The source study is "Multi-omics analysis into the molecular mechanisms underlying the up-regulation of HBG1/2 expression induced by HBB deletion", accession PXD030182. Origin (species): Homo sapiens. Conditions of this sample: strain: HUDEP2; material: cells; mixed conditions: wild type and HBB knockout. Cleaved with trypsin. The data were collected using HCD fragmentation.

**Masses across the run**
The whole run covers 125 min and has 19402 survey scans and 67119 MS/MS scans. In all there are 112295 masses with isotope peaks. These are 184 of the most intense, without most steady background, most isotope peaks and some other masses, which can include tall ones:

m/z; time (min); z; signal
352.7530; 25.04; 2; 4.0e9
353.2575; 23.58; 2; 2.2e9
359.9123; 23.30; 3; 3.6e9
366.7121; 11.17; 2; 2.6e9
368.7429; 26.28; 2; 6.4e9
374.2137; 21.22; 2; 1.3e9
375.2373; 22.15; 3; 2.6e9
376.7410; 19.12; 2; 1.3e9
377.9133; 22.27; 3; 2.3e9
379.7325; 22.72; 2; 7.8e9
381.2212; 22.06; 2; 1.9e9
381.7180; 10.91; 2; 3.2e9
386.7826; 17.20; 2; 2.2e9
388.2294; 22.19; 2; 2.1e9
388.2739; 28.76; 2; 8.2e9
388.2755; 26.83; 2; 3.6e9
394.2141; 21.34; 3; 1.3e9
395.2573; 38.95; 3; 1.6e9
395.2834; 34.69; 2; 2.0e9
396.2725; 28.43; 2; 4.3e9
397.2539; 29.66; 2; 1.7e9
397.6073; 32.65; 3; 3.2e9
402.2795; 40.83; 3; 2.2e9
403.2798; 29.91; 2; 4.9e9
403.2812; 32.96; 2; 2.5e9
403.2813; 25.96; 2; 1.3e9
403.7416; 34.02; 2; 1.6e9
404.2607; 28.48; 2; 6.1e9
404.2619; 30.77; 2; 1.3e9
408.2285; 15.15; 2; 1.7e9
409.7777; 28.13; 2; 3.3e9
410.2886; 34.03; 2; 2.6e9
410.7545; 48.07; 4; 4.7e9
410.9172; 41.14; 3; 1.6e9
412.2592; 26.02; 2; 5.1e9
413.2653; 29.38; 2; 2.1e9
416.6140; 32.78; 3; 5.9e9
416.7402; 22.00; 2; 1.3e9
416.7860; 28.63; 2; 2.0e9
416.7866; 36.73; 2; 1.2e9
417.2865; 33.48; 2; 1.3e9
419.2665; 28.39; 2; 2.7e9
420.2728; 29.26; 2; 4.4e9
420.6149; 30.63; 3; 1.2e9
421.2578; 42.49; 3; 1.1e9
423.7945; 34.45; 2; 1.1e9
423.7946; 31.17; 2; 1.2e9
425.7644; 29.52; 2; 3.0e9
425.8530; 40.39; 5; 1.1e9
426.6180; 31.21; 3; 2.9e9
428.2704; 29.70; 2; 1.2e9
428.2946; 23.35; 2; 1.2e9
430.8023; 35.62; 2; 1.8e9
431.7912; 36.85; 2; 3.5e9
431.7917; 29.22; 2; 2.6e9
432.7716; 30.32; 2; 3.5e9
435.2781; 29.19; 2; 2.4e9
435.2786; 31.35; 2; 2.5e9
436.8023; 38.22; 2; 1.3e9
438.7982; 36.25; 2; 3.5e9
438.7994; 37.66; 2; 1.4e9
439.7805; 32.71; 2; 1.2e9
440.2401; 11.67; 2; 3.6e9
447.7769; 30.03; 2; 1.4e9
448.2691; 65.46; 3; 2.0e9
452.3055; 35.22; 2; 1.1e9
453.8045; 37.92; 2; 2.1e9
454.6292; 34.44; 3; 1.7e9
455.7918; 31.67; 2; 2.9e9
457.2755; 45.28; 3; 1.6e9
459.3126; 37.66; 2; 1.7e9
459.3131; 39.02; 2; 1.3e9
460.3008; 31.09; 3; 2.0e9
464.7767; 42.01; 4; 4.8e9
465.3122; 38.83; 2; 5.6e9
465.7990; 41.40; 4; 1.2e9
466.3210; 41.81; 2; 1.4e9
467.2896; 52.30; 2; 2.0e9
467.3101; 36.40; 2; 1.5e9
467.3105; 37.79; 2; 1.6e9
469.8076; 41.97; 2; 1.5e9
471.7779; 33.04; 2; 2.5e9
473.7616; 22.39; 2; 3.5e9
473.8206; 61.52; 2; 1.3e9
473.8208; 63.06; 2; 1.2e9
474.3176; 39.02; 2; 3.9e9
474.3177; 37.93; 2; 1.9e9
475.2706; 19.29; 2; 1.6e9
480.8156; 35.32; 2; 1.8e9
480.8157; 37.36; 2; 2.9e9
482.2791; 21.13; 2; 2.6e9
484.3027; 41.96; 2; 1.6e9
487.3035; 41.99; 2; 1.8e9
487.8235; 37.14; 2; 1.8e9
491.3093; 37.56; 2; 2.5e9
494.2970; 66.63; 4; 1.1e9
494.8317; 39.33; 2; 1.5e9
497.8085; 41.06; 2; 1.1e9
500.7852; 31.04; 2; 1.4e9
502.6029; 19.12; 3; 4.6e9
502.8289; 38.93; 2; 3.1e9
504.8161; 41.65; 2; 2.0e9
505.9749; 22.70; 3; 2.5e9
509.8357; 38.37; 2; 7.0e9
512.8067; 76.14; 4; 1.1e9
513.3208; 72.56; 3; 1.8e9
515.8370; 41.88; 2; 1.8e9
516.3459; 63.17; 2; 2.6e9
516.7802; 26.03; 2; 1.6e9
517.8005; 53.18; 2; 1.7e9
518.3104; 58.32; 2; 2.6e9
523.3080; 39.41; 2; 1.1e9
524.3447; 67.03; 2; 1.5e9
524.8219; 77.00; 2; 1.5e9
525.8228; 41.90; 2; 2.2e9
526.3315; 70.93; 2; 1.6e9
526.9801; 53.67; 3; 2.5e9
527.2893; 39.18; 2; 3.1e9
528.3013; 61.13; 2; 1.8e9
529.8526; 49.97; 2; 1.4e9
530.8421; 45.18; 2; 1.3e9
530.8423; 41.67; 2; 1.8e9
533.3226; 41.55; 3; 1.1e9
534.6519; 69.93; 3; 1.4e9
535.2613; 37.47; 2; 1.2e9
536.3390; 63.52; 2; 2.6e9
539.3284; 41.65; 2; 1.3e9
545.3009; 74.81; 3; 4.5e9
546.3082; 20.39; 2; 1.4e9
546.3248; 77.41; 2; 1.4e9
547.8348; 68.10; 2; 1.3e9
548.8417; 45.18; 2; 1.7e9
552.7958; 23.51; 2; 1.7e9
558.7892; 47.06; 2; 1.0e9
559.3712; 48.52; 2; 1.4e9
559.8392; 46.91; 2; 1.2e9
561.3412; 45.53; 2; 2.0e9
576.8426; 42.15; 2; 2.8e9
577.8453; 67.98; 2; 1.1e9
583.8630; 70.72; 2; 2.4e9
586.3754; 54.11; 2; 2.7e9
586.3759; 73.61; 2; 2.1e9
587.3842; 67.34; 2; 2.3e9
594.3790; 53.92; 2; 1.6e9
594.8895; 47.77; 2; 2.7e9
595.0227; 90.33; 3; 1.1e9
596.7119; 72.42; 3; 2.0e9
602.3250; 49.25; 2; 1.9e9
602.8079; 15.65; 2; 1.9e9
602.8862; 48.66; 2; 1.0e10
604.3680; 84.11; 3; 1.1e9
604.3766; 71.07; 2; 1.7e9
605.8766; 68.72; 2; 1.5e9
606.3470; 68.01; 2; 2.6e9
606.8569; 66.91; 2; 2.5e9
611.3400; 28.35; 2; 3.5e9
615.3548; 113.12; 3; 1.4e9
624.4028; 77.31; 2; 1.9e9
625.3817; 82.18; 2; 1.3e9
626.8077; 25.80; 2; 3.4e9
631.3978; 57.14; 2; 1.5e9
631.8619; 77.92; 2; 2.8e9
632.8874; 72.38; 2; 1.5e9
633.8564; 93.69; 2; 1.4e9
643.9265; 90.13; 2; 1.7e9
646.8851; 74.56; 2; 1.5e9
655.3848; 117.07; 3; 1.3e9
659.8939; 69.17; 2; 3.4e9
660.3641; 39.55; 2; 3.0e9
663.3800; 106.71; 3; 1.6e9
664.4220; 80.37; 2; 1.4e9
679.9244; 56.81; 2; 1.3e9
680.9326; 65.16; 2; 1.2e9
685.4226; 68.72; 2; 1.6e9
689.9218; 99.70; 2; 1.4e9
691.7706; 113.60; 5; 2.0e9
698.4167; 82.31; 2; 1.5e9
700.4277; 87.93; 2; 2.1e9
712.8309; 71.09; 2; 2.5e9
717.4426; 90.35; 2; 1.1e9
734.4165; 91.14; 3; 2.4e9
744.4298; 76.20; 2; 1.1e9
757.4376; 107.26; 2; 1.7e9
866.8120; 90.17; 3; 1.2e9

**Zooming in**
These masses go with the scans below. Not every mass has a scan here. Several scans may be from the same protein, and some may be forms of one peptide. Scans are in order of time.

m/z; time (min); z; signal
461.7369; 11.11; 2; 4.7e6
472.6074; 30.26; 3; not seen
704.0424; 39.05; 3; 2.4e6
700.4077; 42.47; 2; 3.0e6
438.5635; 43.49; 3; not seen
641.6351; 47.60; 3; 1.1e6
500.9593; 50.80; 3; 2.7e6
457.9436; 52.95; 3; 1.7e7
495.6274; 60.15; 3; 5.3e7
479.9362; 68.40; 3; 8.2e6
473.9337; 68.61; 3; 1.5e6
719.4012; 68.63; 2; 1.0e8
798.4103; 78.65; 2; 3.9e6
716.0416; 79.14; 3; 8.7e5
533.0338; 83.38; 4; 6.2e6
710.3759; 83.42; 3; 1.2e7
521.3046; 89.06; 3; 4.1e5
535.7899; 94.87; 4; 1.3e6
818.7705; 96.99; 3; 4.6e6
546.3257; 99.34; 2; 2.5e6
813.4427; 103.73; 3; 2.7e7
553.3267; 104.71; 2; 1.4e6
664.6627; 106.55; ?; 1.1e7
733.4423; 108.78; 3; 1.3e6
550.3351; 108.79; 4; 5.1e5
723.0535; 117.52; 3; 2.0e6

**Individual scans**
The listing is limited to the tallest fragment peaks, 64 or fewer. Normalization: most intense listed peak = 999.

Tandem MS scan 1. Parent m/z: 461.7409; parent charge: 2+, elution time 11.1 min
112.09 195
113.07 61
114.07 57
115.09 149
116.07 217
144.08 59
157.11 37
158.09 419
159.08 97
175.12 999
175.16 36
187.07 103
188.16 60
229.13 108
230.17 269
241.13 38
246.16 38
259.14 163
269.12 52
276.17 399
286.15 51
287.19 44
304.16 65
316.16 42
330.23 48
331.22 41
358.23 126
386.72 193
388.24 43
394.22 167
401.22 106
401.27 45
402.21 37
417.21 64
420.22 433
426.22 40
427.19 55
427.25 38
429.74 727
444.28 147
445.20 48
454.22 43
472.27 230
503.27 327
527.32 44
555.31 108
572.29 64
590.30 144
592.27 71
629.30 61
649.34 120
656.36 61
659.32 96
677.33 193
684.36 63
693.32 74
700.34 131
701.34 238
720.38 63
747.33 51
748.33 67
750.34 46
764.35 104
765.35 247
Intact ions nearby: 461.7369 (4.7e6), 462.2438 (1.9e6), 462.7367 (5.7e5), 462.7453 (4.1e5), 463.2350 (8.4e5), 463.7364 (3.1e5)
Top hit: [TMT6plex]-TGDSSAR (prob. 0.80)
Interpreted peaks: y1 (175.12); y2 (246.16); y4 (420.22); y6 (592.27); b1 (331.22); b2 (388.24); b3 (503.27); b4 (590.30); b5 (677.33); y1-H2O (157.11); y1-NH3 (158.09); y2-NH3 (229.13); y3-NH3 (316.16); y4-H2O (402.21); b4-H2O (572.29); b5-H2O (659.32); a5 (649.34); R-NH3 immonium (112.09); intact tag (230.17)

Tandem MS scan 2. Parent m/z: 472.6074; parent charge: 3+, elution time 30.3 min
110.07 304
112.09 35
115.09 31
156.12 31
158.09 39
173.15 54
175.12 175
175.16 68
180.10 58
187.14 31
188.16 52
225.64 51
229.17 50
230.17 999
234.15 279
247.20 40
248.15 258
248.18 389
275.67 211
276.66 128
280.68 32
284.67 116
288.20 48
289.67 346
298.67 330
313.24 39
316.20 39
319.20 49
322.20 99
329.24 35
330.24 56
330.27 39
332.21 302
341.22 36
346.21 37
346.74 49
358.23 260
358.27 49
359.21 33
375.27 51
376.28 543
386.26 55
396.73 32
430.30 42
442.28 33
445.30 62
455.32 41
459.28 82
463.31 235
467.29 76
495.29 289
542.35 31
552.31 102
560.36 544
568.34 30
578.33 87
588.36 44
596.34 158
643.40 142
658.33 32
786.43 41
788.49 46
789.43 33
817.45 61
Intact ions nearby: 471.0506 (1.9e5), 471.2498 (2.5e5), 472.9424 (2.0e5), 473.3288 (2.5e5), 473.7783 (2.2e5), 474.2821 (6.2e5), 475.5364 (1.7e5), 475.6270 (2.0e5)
Top hit: [TMT6plex]-QHTIM[Oxidation]PSK[TMT6plex] (prob. 0.99)
Interpreted peaks: y1 (376.28); y2 (463.31); y3 (560.36); y3(2+) (280.68); b1 (358.23); b2 (495.29); b2(2+) (248.15); b3 (596.34); b3(2+) (298.67); y1-H2O (358.27); y2-H2O (445.30); y3-H2O (542.35); y4-CH4SO (643.40); b3-H2O (578.33); b3-H2O(2+) (289.67); b4-H2O(2+) (346.21); a1 (330.24); a2 (467.29); a3 (568.34); H immonium (110.07); intact tag (230.17)

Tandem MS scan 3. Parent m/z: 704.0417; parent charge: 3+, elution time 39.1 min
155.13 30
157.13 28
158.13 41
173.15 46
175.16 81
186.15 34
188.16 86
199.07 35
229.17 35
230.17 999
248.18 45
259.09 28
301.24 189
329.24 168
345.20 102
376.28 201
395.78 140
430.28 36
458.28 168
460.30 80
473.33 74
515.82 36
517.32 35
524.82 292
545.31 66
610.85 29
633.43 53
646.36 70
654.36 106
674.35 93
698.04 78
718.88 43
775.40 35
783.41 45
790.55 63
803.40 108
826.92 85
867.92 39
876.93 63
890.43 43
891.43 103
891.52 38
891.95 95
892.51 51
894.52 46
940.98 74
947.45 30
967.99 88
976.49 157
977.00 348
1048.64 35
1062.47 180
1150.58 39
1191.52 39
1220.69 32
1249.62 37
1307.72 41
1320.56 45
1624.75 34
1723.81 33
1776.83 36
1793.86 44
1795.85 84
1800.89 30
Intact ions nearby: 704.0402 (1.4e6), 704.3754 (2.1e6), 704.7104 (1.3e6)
Top hit: [TMT6plex]-VESEESGDEEGK[TMT6plex]K[TMT6plex] (prob. 0.99)
Interpreted peaks: y1 (376.28); y3 (790.55); y3(2+) (395.78); y4(2+) (460.30); y5 (1048.64); y5(2+) (524.82); y7 (1220.69); y7(2+) (610.85); y8 (1307.72); y8(2+) (654.36); y9(2+) (718.88); y10(2+) (783.41); y11(2+) (826.92); b1 (329.24); b2 (458.28); b3 (545.31); b4 (674.35); b5 (803.40); b6 (890.43); b7 (947.45); b8 (1062.47); b9 (1191.52); b10 (1320.56); b12(2+) (867.92); y5-H2O(2+) (515.82); a1 (301.24); a2 (430.28); a3 (517.32); a4 (646.36); a5 (775.40); parent-H2O(3+) (698.04); int. EE (259.09); intact tag (230.17)

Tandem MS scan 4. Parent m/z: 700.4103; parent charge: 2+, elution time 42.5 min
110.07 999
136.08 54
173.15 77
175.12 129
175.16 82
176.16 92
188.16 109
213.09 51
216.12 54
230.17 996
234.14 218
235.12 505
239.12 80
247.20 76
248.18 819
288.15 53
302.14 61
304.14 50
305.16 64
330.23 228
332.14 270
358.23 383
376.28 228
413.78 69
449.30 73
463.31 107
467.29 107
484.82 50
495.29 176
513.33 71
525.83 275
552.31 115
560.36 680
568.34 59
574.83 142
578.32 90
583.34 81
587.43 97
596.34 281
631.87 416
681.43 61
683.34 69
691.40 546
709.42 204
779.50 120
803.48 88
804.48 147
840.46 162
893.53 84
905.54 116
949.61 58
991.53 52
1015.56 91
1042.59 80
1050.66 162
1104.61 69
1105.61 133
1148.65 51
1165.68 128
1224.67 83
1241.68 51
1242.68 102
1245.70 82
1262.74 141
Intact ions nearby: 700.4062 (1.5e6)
Against scan 2, this peptide measures about 15.99 Da lighter. Shared peaks include scan 2's b1, b2, b3, y1, y2 and y3.
Top hit: [TMT6plex]-QHTIMPSK[TMT6plex] (prob. 0.99)
Interpreted peaks: y1 (376.28); y2 (463.31); y3 (560.36); y4 (691.40); y5 (804.48); y7 (1042.59); b1 (358.23); b2 (495.29); b3 (596.34); b4 (709.42); b5 (840.46); b3-H2O (578.32); a1 (330.23); a2 (467.29); a3 (568.34); a4 (681.43); int. HT (239.12); H immonium (110.07); intact tag (230.17)

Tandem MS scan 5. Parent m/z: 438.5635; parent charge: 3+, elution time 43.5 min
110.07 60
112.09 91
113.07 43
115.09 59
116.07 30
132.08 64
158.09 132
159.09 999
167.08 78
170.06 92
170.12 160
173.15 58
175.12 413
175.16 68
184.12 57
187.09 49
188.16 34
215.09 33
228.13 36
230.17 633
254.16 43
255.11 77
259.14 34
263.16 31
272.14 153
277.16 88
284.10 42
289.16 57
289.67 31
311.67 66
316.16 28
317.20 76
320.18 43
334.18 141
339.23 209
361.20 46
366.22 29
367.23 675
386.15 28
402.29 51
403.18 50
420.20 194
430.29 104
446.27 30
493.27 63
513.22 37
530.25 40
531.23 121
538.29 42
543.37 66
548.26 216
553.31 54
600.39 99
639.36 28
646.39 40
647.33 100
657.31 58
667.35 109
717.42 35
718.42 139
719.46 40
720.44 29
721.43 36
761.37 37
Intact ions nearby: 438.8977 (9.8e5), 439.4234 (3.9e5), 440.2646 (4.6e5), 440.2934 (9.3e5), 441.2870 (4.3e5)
Top hit: [TMT6plex]-HWNVQMNR (prob. 0.99)
Interpreted peaks: y1 (175.12); y2 (289.16); y3 (420.20); y4 (548.26); y5 (647.33); y6 (761.37); b1 (367.23); b1(2+) (184.12); b2 (553.31); b2(2+) (277.16); b3 (667.35); b3(2+) (334.18); y1-NH3 (158.09); y2-NH3 (272.14); y3-NH3 (403.18); y4-H2O (530.25); y4-NH3 (531.23); a1 (339.23); a3 (639.36); int. VQ (228.13); H immonium (110.07); R-NH3 immonium (112.09); W immonium (159.09); intact tag (230.17)

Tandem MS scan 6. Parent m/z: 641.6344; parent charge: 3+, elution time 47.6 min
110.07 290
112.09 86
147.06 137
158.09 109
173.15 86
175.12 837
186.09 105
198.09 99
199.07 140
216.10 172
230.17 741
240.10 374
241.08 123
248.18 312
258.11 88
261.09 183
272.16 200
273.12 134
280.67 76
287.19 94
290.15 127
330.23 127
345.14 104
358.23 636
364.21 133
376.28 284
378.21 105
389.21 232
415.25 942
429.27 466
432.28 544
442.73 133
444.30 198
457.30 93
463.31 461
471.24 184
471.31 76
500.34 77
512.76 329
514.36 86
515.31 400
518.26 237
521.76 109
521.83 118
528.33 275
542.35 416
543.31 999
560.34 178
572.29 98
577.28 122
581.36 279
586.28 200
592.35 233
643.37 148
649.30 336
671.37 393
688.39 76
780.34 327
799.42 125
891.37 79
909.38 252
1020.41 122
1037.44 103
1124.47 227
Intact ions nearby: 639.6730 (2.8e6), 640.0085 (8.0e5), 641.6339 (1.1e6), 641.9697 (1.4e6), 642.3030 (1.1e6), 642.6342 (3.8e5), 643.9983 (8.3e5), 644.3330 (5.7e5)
Top hit: [TMT6plex]-GAGQQQSQEMMEVDR (prob. 0.99)
Interpreted peaks: y1 (175.12); y2 (290.15); y3 (389.21); y4 (518.26); y5 (649.30); y6 (780.34); y7 (909.38); y8 (1037.44); y9 (1124.47); b1 (287.19); b2 (358.23); b3 (415.25); b4 (543.31); b5 (671.37); b6 (799.42); y1-NH3 (158.09); y2-NH3 (273.12); y7-H2O (891.37); y8-NH3 (1020.41); a2 (330.23); a4 (515.31); a5 (643.37); int. GQ (186.09); int. QS-H2O (198.09); int. QS (216.10); int. QE-H2O (240.10); int. QE (258.11); int. EM (261.09); int. SQE (345.14); R-NH3 immonium (112.09); intact tag (230.17)

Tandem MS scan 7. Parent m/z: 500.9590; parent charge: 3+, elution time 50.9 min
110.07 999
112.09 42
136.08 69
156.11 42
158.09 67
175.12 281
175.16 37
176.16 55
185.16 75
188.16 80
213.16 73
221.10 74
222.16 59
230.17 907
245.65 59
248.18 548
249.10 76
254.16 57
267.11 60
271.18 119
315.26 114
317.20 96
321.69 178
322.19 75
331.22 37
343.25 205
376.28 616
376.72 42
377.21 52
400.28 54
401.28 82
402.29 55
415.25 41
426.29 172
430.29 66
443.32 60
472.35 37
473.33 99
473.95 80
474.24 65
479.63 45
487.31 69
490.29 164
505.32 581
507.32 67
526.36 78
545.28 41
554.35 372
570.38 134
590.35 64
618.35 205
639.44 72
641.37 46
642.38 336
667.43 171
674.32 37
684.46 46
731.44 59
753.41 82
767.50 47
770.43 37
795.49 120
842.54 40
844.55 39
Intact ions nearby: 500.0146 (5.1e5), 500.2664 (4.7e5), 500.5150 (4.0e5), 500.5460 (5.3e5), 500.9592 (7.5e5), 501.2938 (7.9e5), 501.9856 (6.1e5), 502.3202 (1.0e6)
Top hit: [TMT6plex]-LM[Oxidation]QLQHEK[TMT6plex] (prob. 0.99)
Interpreted peaks: y1 (376.28); y2 (505.32); y3 (642.38); y3(2+) (321.69); y4 (770.43); b1 (343.25); b2 (490.29); b3 (618.35); b4 (731.44); y2-H2O (487.31); y4-NH3 (753.41); y4-H2O(2+) (376.72); y4-NH3(2+) (377.21); b2-CH4SO (426.29); b3-CH4SO (554.35); b4-CH4SO (667.43); b5-CH4SO (795.49); a1 (315.26); a3 (590.35); parent-CH4SO(3+) (479.63); int. HE-H2O (249.10); int. HE (267.11); H immonium (110.07); intact tag (230.17)

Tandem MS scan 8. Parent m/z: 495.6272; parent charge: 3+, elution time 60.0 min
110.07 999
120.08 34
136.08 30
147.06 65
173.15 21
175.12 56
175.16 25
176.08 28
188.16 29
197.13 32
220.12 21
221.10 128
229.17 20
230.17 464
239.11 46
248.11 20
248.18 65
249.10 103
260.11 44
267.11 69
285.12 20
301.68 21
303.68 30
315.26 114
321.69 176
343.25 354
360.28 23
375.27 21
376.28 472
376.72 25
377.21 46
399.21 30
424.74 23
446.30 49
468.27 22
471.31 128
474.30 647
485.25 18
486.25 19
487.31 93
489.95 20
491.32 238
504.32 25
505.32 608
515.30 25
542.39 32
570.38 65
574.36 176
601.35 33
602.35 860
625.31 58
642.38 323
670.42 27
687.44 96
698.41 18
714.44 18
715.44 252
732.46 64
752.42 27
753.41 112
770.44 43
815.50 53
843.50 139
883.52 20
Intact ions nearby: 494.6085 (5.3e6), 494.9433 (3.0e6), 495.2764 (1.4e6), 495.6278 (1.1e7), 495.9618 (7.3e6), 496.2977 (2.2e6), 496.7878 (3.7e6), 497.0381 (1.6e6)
Against scan 7, this peptide measures about 16.00 Da lighter. Recurring here: scan 7's b1, y1, y2, y3, y3(2+) and y4. Moved by the same mass: scan 7's b2 to 474.30, b3 to 602.35, b4 to 715.44.
Top hit: [TMT6plex]-LMQLQHEK[TMT6plex] (prob. 0.99)
Interpreted peaks: y1 (376.28); y2 (505.32); y3 (642.38); y3(2+) (321.69); y4 (770.44); y5 (883.52); b1 (343.25); b2 (474.30); b3 (602.35); b4 (715.44); b5 (843.50); y2-H2O (487.31); y4-H2O (752.42); y4-NH3 (753.41); y4-H2O(2+) (376.72); y4-NH3(2+) (377.21); b4-NH3 (698.41); a1 (315.26); a2 (446.30); a3 (574.36); a4 (687.44); a5 (815.50); parent-NH3(3+) (489.95); int. HE-CO (239.11); int. HE-H2O (249.10); int. MQ (260.11); int. HE (267.11); H immonium (110.07); intact tag (230.17)

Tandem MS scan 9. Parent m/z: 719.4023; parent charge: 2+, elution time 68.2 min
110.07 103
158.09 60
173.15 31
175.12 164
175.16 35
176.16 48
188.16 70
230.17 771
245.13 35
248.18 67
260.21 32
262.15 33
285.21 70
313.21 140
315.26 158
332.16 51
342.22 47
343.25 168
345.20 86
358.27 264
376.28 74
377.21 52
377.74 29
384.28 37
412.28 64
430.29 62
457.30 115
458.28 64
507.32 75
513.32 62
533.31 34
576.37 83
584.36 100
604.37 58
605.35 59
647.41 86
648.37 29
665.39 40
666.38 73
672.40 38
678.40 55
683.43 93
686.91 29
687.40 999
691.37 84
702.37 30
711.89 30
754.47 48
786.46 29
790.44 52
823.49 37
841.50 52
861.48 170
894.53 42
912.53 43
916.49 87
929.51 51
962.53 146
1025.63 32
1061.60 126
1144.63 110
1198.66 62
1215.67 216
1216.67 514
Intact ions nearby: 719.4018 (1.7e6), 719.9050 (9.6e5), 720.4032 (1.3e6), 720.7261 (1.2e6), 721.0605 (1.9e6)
Top hit: [TMT6plex]-M[Oxidation]VTAVASALSSR (prob. 0.99)
Interpreted peaks: y1 (175.12); y2 (262.15); y5 (533.31); y7 (691.37); y8 (790.44); y9 (861.48); y10 (962.53); y11 (1061.60); b1 (377.21); b4 (648.37); y1-NH3 (158.09); y2-NH3 (245.13); y3-NH3 (332.16); b2-CH4SO (412.28); b3-CH4SO (513.32); b4-CH4SO (584.36); b5-CH4SO (683.43); b6-CH4SO (754.47); b7-CH4SO (841.50); b8-CH4SO (912.53); parent-CH4SO(2+) (687.40); intact tag (230.17)

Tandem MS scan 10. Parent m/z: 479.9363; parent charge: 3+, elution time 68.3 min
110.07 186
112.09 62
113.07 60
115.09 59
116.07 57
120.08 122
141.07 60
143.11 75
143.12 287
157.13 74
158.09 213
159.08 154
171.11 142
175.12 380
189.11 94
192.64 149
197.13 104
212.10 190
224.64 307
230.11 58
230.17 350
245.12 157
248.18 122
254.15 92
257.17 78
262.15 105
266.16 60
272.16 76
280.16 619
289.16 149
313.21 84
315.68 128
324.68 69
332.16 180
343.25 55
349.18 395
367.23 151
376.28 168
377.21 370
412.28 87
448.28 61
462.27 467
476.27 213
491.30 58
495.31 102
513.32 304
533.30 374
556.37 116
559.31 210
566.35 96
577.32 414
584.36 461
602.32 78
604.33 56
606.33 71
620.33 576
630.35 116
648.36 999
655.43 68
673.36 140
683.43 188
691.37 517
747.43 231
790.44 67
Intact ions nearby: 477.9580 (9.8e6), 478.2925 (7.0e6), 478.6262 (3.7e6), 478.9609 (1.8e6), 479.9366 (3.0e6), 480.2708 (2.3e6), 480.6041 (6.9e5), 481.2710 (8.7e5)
The same neutral mass as scan 9, in a different charge state and at about the same time. Shared peaks include scan 9's b1, b4, y1, y2, y5, y7 and y8.
Top hit: [TMT6plex]-M[Oxidation]VTAVASALSSR (prob. 0.99)
Interpreted peaks: y1 (175.12); y2 (262.15); y3 (349.18); y4 (462.27); y5 (533.30); y6 (620.33); y7 (691.37); y8 (790.44); b1 (377.21); b2 (476.27); b3 (577.32); b4 (648.36); b5 (747.43); y1-NH3 (158.09); y2-NH3 (245.12); y3-NH3 (332.16); y6-H2O (602.32); y7-H2O (673.36); b2-CH4SO (412.28); b3-CH4SO (513.32); b3-H2O (559.31); b4-CH4SO (584.36); b4-H2O (630.35); b5-CH4SO (683.43); a2 (448.28); int. AS-H2O (141.07); int. AV-CO (143.12); int. AS (159.08); int. AV (171.11); int. ASA-H2O (212.10); int. ASA (230.11); int. VTA-H2O (254.15); int. VTA (272.16); R-NH3 immonium (112.09); intact tag (230.17)

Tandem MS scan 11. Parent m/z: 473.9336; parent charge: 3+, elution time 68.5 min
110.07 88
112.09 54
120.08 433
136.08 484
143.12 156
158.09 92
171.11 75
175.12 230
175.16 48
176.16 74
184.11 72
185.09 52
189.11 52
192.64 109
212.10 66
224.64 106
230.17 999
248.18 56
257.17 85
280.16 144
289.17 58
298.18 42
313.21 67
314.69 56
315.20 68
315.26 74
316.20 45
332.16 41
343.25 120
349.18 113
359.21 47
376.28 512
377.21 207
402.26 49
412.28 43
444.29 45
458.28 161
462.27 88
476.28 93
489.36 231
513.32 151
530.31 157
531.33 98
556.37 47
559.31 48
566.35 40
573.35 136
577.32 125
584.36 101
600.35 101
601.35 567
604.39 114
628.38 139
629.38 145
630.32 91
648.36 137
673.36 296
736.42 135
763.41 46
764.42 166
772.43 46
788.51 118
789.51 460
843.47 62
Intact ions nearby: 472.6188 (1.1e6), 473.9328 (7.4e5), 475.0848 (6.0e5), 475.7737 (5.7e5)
Against scan 10, this peptide measures about 18.01 Da lighter. The peaks in common include that scan's b1, b2, b3, b4, y1, y3 and y4. Moved by the same mass: that scan's y7 to 673.36, y8 to 772.43.
Top hit: [TMT6plex]-M[Oxidation]VTAVAS[Dehydrated]ALSSR (prob. 0.85)
Interpreted peaks: y1 (175.12); y3 (349.18); y4 (462.27); y7 (673.36); y8 (772.43); y9 (843.47); b1 (377.21); b2 (476.28); b3 (577.32); b4 (648.36); y1-NH3 (158.09); y3-NH3 (332.16); b2-CH4SO (412.28); b3-CH4SO (513.32); b3-H2O (559.31); b4-CH4SO (584.36); R-NH3 immonium (112.09); intact tag (230.17)

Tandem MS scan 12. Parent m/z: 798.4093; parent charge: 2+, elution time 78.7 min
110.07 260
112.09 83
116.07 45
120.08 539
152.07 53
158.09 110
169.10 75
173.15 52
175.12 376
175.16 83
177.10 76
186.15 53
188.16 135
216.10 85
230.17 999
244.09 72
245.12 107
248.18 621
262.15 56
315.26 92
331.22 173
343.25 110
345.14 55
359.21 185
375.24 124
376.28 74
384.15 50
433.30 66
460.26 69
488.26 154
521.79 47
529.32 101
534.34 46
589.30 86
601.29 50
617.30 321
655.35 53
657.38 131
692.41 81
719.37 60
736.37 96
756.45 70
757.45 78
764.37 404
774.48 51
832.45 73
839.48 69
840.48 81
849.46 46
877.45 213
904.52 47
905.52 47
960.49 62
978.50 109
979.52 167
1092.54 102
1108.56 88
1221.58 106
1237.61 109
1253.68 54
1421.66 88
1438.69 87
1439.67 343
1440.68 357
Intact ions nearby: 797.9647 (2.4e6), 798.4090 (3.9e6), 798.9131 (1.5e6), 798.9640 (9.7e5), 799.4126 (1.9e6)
Top hit: [TMT6plex]-EEEFLTNELSR (prob. 0.99)
Interpreted peaks: y1 (175.12); y2 (262.15); y3 (375.24); y6 (719.37); y7 (832.45); y8 (979.52); y9 (1108.56); y10 (1237.61); b1 (359.21); b2 (488.26); b3 (617.30); b4 (764.37); b5 (877.45); b6 (978.50); b7 (1092.54); b8 (1221.58); y1-NH3 (158.09); y2-NH3 (245.12); y5-NH3 (601.29); b6-H2O (960.49); a1 (331.22); a2 (460.26); a3 (589.30); a4 (736.37); a5 (849.46); int. TN (216.10); int. NE (244.09); int. TNE (345.14); R-NH3 immonium (112.09); F immonium (120.08); intact tag (230.17)

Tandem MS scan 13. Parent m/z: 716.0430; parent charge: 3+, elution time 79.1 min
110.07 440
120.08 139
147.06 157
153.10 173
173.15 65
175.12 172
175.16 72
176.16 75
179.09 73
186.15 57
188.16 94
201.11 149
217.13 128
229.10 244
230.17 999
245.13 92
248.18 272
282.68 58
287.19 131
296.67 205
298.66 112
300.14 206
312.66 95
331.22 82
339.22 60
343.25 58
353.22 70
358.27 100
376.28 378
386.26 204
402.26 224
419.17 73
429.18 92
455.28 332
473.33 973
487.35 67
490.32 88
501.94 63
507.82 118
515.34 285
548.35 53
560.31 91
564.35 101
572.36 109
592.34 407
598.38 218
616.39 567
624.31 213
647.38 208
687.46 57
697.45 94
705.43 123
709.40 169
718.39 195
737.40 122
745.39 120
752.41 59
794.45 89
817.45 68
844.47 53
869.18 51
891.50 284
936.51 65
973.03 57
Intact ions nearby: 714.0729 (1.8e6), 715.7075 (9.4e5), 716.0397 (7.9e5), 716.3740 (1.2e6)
Top hit: [+229.1629]-GVC[+71.0371]HIPM[+15.9949]AEPFC[+71.0371]PK[+229.1629] with an M+1 precursor (prob. 0.80)
Interpreted peaks: y1 (376.28); y2 (473.33); y3 (647.38); y4 (794.45); y5 (891.50); b1 (287.19); b2 (386.26); b3 (560.31); a2 (358.27); int. PFC[+71.0371] (419.17); H immonium (110.07); F immonium (120.08); intact tag (230.17)

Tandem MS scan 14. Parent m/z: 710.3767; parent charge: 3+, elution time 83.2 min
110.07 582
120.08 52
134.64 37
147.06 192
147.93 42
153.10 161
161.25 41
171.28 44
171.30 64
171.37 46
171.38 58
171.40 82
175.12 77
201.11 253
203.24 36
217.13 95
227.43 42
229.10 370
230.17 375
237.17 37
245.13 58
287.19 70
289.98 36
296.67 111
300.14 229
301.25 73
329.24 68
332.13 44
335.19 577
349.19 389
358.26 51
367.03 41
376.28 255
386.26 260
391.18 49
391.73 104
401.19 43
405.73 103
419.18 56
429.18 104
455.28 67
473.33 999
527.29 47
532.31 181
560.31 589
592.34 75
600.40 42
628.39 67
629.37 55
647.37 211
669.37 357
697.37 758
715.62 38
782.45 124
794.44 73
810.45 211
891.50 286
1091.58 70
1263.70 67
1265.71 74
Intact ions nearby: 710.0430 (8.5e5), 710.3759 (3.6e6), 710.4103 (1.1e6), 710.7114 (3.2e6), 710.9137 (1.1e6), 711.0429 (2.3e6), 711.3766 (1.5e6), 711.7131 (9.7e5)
Top hit: [+229.1629]-GVC[+71.0371]HIPMAEPFC[+71.0371]PK[+229.1629] (prob. 0.90)
Interpreted peaks: y1 (376.28); y2 (473.33); y2(2+) (237.17); y3 (647.37); y4 (794.44); y5 (891.50); y7 (1091.58); b1 (287.19); b2 (386.26); b3 (560.31); b4 (697.37); b4(2+) (349.19); b5 (810.45); b5(2+) (405.73); a2 (358.26); a3 (532.31); a4 (669.37); a5 (782.45); int. PM-CO (201.11); int. PF-CO (217.13); int. PM (229.10); int. PF (245.13); int. PMA (300.14); int. MAE (332.13); int. PFC[+71.0371] (419.18); int. PMAE (429.18); H immonium (110.07); F immonium (120.08); intact tag (230.17)

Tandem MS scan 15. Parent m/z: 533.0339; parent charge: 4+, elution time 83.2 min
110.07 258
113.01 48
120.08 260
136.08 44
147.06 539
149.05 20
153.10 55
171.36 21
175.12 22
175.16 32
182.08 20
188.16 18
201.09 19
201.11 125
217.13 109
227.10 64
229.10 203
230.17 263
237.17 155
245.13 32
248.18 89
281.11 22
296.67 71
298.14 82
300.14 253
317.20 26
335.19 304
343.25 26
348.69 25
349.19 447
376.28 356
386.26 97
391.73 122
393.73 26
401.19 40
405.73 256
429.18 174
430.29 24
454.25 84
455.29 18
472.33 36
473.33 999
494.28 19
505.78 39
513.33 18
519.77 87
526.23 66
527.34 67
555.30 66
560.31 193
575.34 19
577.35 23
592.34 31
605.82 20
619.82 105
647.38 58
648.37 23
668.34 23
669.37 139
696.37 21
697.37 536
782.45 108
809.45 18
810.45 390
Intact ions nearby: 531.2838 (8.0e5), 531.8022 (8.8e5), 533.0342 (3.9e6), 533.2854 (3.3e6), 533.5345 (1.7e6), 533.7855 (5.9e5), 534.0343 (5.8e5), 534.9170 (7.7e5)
The same neutral mass as scan 14, in a different charge state and at about the same time. Shared peaks include that scan's b4, b4(2+), b5, b5(2+), y1, y2, y2(2+) and y3.
Top hit: [+229.1629]-GVC[+71.0371]HIPMAEPFC[+71.0371]PK[+229.1629] (prob. 0.90)
Interpreted peaks: y1 (376.28); y2 (473.33); y2(2+) (237.17); y3 (647.38); b2 (386.26); b3 (560.31); b4 (697.37); b4(2+) (349.19); b5 (810.45); b5(2+) (405.73); b6(2+) (454.25); b7(2+) (519.77); b8(2+) (555.30); b9(2+) (619.82); b10(2+) (668.34); a4 (669.37); a5 (782.45); int. AE (201.09); int. PM-CO (201.11); int. PF-CO (217.13); int. EP (227.10); int. PM (229.10); int. PF (245.13); int. AEP (298.14); int. PMA (300.14); int. PMAE (429.18); int. PMAEP (526.23); H immonium (110.07); F immonium (120.08); intact tag (230.17)

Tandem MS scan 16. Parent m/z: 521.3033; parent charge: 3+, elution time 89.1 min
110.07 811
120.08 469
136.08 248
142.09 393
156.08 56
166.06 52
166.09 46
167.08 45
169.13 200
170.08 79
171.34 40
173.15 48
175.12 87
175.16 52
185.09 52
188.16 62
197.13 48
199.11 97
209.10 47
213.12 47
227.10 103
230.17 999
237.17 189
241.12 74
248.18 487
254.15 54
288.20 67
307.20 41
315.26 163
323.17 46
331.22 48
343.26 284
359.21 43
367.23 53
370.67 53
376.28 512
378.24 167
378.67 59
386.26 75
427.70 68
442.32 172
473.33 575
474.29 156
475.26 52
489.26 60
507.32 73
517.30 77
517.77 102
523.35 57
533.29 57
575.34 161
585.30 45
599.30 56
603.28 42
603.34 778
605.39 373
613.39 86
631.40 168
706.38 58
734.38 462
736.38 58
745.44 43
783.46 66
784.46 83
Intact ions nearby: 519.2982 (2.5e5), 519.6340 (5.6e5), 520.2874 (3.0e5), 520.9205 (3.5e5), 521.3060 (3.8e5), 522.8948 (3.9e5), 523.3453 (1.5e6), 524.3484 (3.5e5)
Top hit: [TMT6plex]-LMEMPVGTPK[TMT6plex] with an M+1 precursor (prob. 0.99)
Interpreted peaks: y1 (376.28); y2 (473.33); y2(2+) (237.17); y4 (631.40); b1 (343.26); b2 (474.29); b3 (603.34); b4 (734.38); y4-H2O (613.39); y4-H2O(2+) (307.20); a1 (315.26); a3 (575.34); a4 (706.38); int. PVG (254.15); intact tag (230.17)

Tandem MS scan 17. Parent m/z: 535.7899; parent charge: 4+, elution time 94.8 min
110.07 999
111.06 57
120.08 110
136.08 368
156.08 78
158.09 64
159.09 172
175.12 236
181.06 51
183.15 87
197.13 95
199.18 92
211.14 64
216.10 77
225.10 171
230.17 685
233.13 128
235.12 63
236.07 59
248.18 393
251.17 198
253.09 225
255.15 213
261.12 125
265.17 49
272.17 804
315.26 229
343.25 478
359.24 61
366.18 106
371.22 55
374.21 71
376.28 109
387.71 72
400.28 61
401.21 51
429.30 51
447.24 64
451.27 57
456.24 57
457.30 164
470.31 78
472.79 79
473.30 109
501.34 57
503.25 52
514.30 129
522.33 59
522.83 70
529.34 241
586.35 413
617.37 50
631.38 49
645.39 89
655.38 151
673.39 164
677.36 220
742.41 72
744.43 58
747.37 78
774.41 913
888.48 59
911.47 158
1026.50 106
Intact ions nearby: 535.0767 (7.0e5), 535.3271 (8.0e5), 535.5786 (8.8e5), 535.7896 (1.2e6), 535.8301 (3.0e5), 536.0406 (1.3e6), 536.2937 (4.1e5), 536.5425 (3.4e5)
Top hit: no peptide assigned

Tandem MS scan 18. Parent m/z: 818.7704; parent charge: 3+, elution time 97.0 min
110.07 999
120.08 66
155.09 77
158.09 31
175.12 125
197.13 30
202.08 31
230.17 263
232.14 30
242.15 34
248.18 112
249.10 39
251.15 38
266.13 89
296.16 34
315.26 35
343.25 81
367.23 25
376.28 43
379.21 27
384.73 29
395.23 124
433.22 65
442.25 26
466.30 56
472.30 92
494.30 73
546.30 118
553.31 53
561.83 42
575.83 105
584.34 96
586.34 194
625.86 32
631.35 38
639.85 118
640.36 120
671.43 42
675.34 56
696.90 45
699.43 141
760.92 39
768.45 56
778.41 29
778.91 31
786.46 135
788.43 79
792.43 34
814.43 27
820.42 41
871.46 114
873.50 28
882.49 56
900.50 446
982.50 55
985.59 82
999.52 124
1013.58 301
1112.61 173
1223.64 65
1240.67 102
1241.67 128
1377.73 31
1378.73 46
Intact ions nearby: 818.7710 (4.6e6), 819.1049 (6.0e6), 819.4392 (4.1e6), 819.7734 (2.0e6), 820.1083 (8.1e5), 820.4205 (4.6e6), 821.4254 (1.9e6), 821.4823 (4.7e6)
Top hit: [TMT6plex]-IENLSNLHQLQM[Oxidation]LELGSNR (prob. 0.99)
Interpreted peaks: y1 (175.12); y4 (433.22); y5 (546.30); y6 (675.34); y7 (788.43); b1 (343.25); b2 (472.30); b3 (586.34); b4 (699.43); b5 (786.46); b6 (900.50); b7 (1013.58); b8(2+) (575.83); b9(2+) (639.85); y1-NH3 (158.09); y8-CH4SO (871.46); y9-CH4SO (999.52); y10-CH4SO (1112.61); y11-CH4SO (1240.67); y12-CH4SO (1377.73); b5-H2O (768.45); b6-H2O (882.49); b9-NH3(2+) (631.35); a1 (315.26); a4 (671.43); a7 (985.59); int. SN (202.08); int. QL (242.15); int. LH (251.15); int. HQ (266.13); int. LHQ (379.21); H immonium (110.07); intact tag (230.17); b9(2+) isotope (640.36); y11-CH4SO isotope (1241.67); y12-CH4SO isotope (1378.73)

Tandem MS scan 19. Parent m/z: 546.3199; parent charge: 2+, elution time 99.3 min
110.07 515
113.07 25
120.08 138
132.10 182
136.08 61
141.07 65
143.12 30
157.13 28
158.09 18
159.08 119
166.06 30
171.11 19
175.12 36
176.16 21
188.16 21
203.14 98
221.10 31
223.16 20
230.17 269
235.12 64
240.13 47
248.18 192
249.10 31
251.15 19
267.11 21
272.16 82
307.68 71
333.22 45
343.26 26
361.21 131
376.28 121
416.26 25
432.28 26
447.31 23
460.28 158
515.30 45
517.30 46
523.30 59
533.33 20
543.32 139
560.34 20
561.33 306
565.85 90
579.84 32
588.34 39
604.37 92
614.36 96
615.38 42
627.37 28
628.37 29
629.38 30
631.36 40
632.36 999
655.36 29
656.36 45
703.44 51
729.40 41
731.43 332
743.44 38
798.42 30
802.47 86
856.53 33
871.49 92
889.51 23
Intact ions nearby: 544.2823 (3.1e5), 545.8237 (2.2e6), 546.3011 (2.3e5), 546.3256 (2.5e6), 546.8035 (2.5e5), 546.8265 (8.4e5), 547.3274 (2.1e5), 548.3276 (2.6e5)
Top hit: [TMT6plex]-MVTAVASAL (prob. 0.99)
Interpreted peaks: y1 (132.10); y2 (203.14); b1 (361.21); b2 (460.28); b3 (561.33); b4 (632.36); b5 (731.43); b6 (802.47); b7 (889.51); y3-H2O (272.16); b3-H2O (543.32); b4-H2O (614.36); b7-H2O (871.49); a1 (333.22); a2 (432.28); a3 (533.33); a4 (604.37); a5 (703.44); int. AS-H2O (141.07); int. AV-CO (143.12); int. AS (159.08); int. AV (171.11); intact tag (230.17)

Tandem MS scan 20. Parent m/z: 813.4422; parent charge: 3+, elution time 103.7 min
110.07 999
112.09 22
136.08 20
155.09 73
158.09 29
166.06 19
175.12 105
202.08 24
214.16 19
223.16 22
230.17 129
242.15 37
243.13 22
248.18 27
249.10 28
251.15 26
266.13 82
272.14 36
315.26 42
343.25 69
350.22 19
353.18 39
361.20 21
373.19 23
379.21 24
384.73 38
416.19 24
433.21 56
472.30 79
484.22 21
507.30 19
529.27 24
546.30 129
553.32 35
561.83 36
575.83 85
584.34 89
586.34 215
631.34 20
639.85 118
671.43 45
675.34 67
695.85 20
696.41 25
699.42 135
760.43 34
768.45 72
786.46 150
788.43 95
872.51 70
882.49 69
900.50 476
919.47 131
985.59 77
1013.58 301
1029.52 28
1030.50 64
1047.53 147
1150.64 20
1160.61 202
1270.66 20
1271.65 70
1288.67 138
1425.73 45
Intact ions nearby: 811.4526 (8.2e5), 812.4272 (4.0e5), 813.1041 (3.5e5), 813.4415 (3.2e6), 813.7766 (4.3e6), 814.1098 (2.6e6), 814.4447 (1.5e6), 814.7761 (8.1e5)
Relative to scan 18, the neutral mass is about 15.98 Da lighter. The peaks in common include that scan's b7, b8(2+), b9(2+), y1, y4, y5, y6 and y7.
Top hit: [TMT6plex]-IENLSNLHQLQMLELGSNR (prob. 0.99)
Interpreted peaks: y1 (175.12); y4 (433.21); y5 (546.30); y6 (675.34); y7 (788.43); y8 (919.47); y9 (1047.53); y10 (1160.61); y11 (1288.67); y12 (1425.73); b1 (343.25); b2 (472.30); b3 (586.34); b4 (699.42); b5 (786.46); b6 (900.50); b7 (1013.58); b8 (1150.64); b8(2+) (575.83); b9(2+) (639.85); b11(2+) (760.43); b13(2+) (882.49); y1-NH3 (158.09); y2-NH3 (272.14); y4-NH3 (416.19); y5-NH3 (529.27); y9-H2O (1029.52); y9-NH3 (1030.50); y11-H2O (1270.66); y11-NH3 (1271.65); b5-H2O (768.45); b9-NH3(2+) (631.34); a1 (315.26); a4 (671.43); a6 (872.51); a7 (985.59); int. SN (202.08); int. QL-CO (214.16); int. LH-CO (223.16); int. QL (242.15); int. LE (243.13); int. LH (251.15); int. HQ (266.13); int. LQM (373.19); int. LHQ (379.21); H immonium (110.07); R-NH3 immonium (112.09); intact tag (230.17)

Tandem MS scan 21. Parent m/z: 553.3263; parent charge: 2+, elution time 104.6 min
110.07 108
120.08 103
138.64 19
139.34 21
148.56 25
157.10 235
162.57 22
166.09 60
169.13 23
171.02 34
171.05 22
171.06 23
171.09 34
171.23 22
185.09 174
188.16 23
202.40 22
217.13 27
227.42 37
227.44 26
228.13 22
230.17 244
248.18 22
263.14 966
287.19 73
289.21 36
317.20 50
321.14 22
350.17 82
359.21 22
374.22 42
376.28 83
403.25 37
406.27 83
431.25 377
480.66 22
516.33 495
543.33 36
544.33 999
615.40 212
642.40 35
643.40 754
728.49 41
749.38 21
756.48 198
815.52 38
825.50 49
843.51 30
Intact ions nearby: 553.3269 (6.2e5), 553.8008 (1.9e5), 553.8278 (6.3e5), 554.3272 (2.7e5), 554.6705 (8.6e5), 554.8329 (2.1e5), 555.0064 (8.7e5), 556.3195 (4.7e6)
Top hit: [TMT6plex]-SGGIVISPF (prob. 0.99)
Interpreted peaks: y1 (166.09); y2 (263.14); y3 (350.17); b1 (317.20); b2 (374.22); b3 (431.25); b4 (544.33); b5 (643.40); b6 (756.48); b7 (843.51); b7-H2O (825.50); a1 (289.21); a3 (403.25); a4 (516.33); a5 (615.40); a6 (728.49); a7 (815.52); int. SP-CO (157.10); int. SP (185.09); int. GGI (228.13); F immonium (120.08); intact tag (230.17)

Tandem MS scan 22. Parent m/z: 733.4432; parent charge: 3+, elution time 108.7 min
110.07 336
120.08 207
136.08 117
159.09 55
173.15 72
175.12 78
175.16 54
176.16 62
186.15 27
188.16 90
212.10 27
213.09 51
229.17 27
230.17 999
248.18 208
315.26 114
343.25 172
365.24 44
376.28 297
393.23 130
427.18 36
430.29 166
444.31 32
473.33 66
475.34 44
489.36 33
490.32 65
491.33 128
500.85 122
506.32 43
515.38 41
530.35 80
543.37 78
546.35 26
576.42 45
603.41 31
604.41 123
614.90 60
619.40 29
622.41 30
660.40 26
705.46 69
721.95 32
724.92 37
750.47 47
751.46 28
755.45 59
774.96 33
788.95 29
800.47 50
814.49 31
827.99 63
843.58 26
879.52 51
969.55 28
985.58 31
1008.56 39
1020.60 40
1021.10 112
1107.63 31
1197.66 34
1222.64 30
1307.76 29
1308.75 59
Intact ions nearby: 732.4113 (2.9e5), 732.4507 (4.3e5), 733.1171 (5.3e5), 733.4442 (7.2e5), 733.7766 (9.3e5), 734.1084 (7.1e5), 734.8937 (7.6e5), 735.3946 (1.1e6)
Top hit: [TMT6plex]-YILDK[TMT6plex]VEEGAFVK[TMT6plex] (prob. 0.99)
Interpreted peaks: y1 (376.28); y2 (475.34); y3 (622.41); y5 (750.47); y6 (879.52); y7 (1008.56); y8 (1107.63); b1 (393.23); b2 (506.32); b3 (619.40); b5(2+) (546.35); b7(2+) (660.40); b8(2+) (724.92); b10(2+) (788.95); a1 (365.24); F immonium (120.08); Y immonium (136.08); intact tag (230.17)

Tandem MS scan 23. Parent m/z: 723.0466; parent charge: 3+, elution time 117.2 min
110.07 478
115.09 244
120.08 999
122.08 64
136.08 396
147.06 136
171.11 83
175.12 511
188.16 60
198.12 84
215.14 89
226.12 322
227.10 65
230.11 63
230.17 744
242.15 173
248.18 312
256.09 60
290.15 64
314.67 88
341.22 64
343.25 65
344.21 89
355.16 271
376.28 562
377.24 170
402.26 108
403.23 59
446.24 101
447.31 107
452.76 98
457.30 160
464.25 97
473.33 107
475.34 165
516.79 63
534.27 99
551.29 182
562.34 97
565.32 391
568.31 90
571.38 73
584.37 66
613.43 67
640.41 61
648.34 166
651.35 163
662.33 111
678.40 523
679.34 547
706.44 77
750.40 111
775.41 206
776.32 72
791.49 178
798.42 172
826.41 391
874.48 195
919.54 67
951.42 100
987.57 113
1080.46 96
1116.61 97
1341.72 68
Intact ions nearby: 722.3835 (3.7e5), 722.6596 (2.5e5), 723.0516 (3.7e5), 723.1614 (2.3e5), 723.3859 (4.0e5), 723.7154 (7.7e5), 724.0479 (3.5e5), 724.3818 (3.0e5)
Top hit: [+229.1629]-FC[+71.0371]QFPQEIVLQMVER (prob. 0.90)
Interpreted peaks: y1 (175.12); y3 (403.23); y4 (534.27); y5 (662.33); y6 (775.41); y7 (874.48); y8 (987.57); y9 (1116.61); y11 (1341.72); b1 (377.24); b2 (551.29); b3 (679.34); b4 (826.41); a3 (651.35); a4 (798.42); int. VLQ (341.22); int. PQE (355.16); F immonium (120.08); intact tag (230.17)

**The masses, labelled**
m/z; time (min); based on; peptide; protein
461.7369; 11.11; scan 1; [TMT6plex]-TGDSSAR (uncertain); CEP104, if the peptide is right
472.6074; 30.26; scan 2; [TMT6plex]-QHTIM[Oxidation]PSK[TMT6plex]; MTAP
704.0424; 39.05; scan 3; [TMT6plex]-VESEESGDEEGK[TMT6plex]K[TMT6plex]; PPP1R7
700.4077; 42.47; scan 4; [TMT6plex]-QHTIMPSK[TMT6plex]; MTAP
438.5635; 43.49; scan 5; [TMT6plex]-HWNVQMNR; DEF6
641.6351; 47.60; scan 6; [TMT6plex]-GAGQQQSQEMMEVDR; PPP1R7
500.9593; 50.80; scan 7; [TMT6plex]-LM[Oxidation]QLQHEK[TMT6plex]; CCDC6
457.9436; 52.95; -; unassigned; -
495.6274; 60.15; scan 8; [TMT6plex]-LMQLQHEK[TMT6plex]; CCDC6
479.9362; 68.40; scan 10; [TMT6plex]-M[Oxidation]VTAVASALSSR; HBG1 (or a close relative)
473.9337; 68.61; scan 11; [TMT6plex]-M[Oxidation]VTAVAS[Dehydrated]ALSSR; HBG1 (or a close relative)
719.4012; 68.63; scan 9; [TMT6plex]-M[Oxidation]VTAVASALSSR; HBG1 (or a close relative)
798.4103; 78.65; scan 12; [TMT6plex]-EEEFLTNELSR; CCDC6
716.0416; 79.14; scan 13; [+229.1629]-GVC[+71.0371]HIPM[+15.9949]AEPFC[+71.0371]PK[+229.1629] with an M+1 precursor (uncertain); MTAP, if the peptide is right
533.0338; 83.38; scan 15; [+229.1629]-GVC[+71.0371]HIPMAEPFC[+71.0371]PK[+229.1629]; MTAP
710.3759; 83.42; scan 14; [+229.1629]-GVC[+71.0371]HIPMAEPFC[+71.0371]PK[+229.1629]; MTAP
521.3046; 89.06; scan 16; [TMT6plex]-LMEMPVGTPK[TMT6plex] with an M+1 precursor; CEP104
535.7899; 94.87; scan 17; unassigned; -
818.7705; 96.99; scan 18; [TMT6plex]-IENLSNLHQLQM[Oxidation]LELGSNR; PPP1R7
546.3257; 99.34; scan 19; [TMT6plex]-MVTAVASAL; HBG1 (or a close relative)
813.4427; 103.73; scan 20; [TMT6plex]-IENLSNLHQLQMLELGSNR; PPP1R7
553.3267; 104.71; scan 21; [TMT6plex]-SGGIVISPF; CCDC6
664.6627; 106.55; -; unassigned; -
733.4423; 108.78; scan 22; [TMT6plex]-YILDK[TMT6plex]VEEGAFVK[TMT6plex]; DEF6
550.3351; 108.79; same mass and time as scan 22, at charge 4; [TMT6plex]-YILDK[TMT6plex]VEEGAFVK[TMT6plex]; DEF6
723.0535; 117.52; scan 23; [+229.1629]-FC[+71.0371]QFPQEIVLQMVER; CEP104

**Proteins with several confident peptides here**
- Scans 2, 4, 14 and 15: 2 peptides of S-methyl-5'-thioadenosine phosphorylase (MTAP, Q13126). These scans cover residues 64-71 and 134-147 of its 283 residues. Scan 13 may belong here too.
- Scans 3, 6, 18 and 20: 3 peptides of Protein phosphatase 1 regulatory subunit 7 (PPP1R7, Q15435). These scans cover residues 6-20, 22-34 and 179-197 of its 360 residues.
- Scans 5 and 22: 2 peptides of Differentially expressed in FDCP 6 homolog (DEF6, Q9H4E7). These scans cover residues 75-87 and 542-549 of its 631 residues.
- Scans 7, 8, 12 and 21: 3 peptides of Coiled-coil domain-containing protein 6 (CCDC6, Q16204). These scans cover residues 46-54, 137-147 and 149-156 of its 474 residues.
- Scans 9, 10, 11 and 19: 2 peptides of Hemoglobin subunit gamma-1 (HBG1, P69891). These scans cover residues 134-145 of its 147 residues.
- Scans 16 and 23: 2 peptides of Centrosomal protein of 104 kDa (CEP104, O60308). These scans cover residues 39-53 and 462-471 of its 925 residues. Scan 1 may belong here too.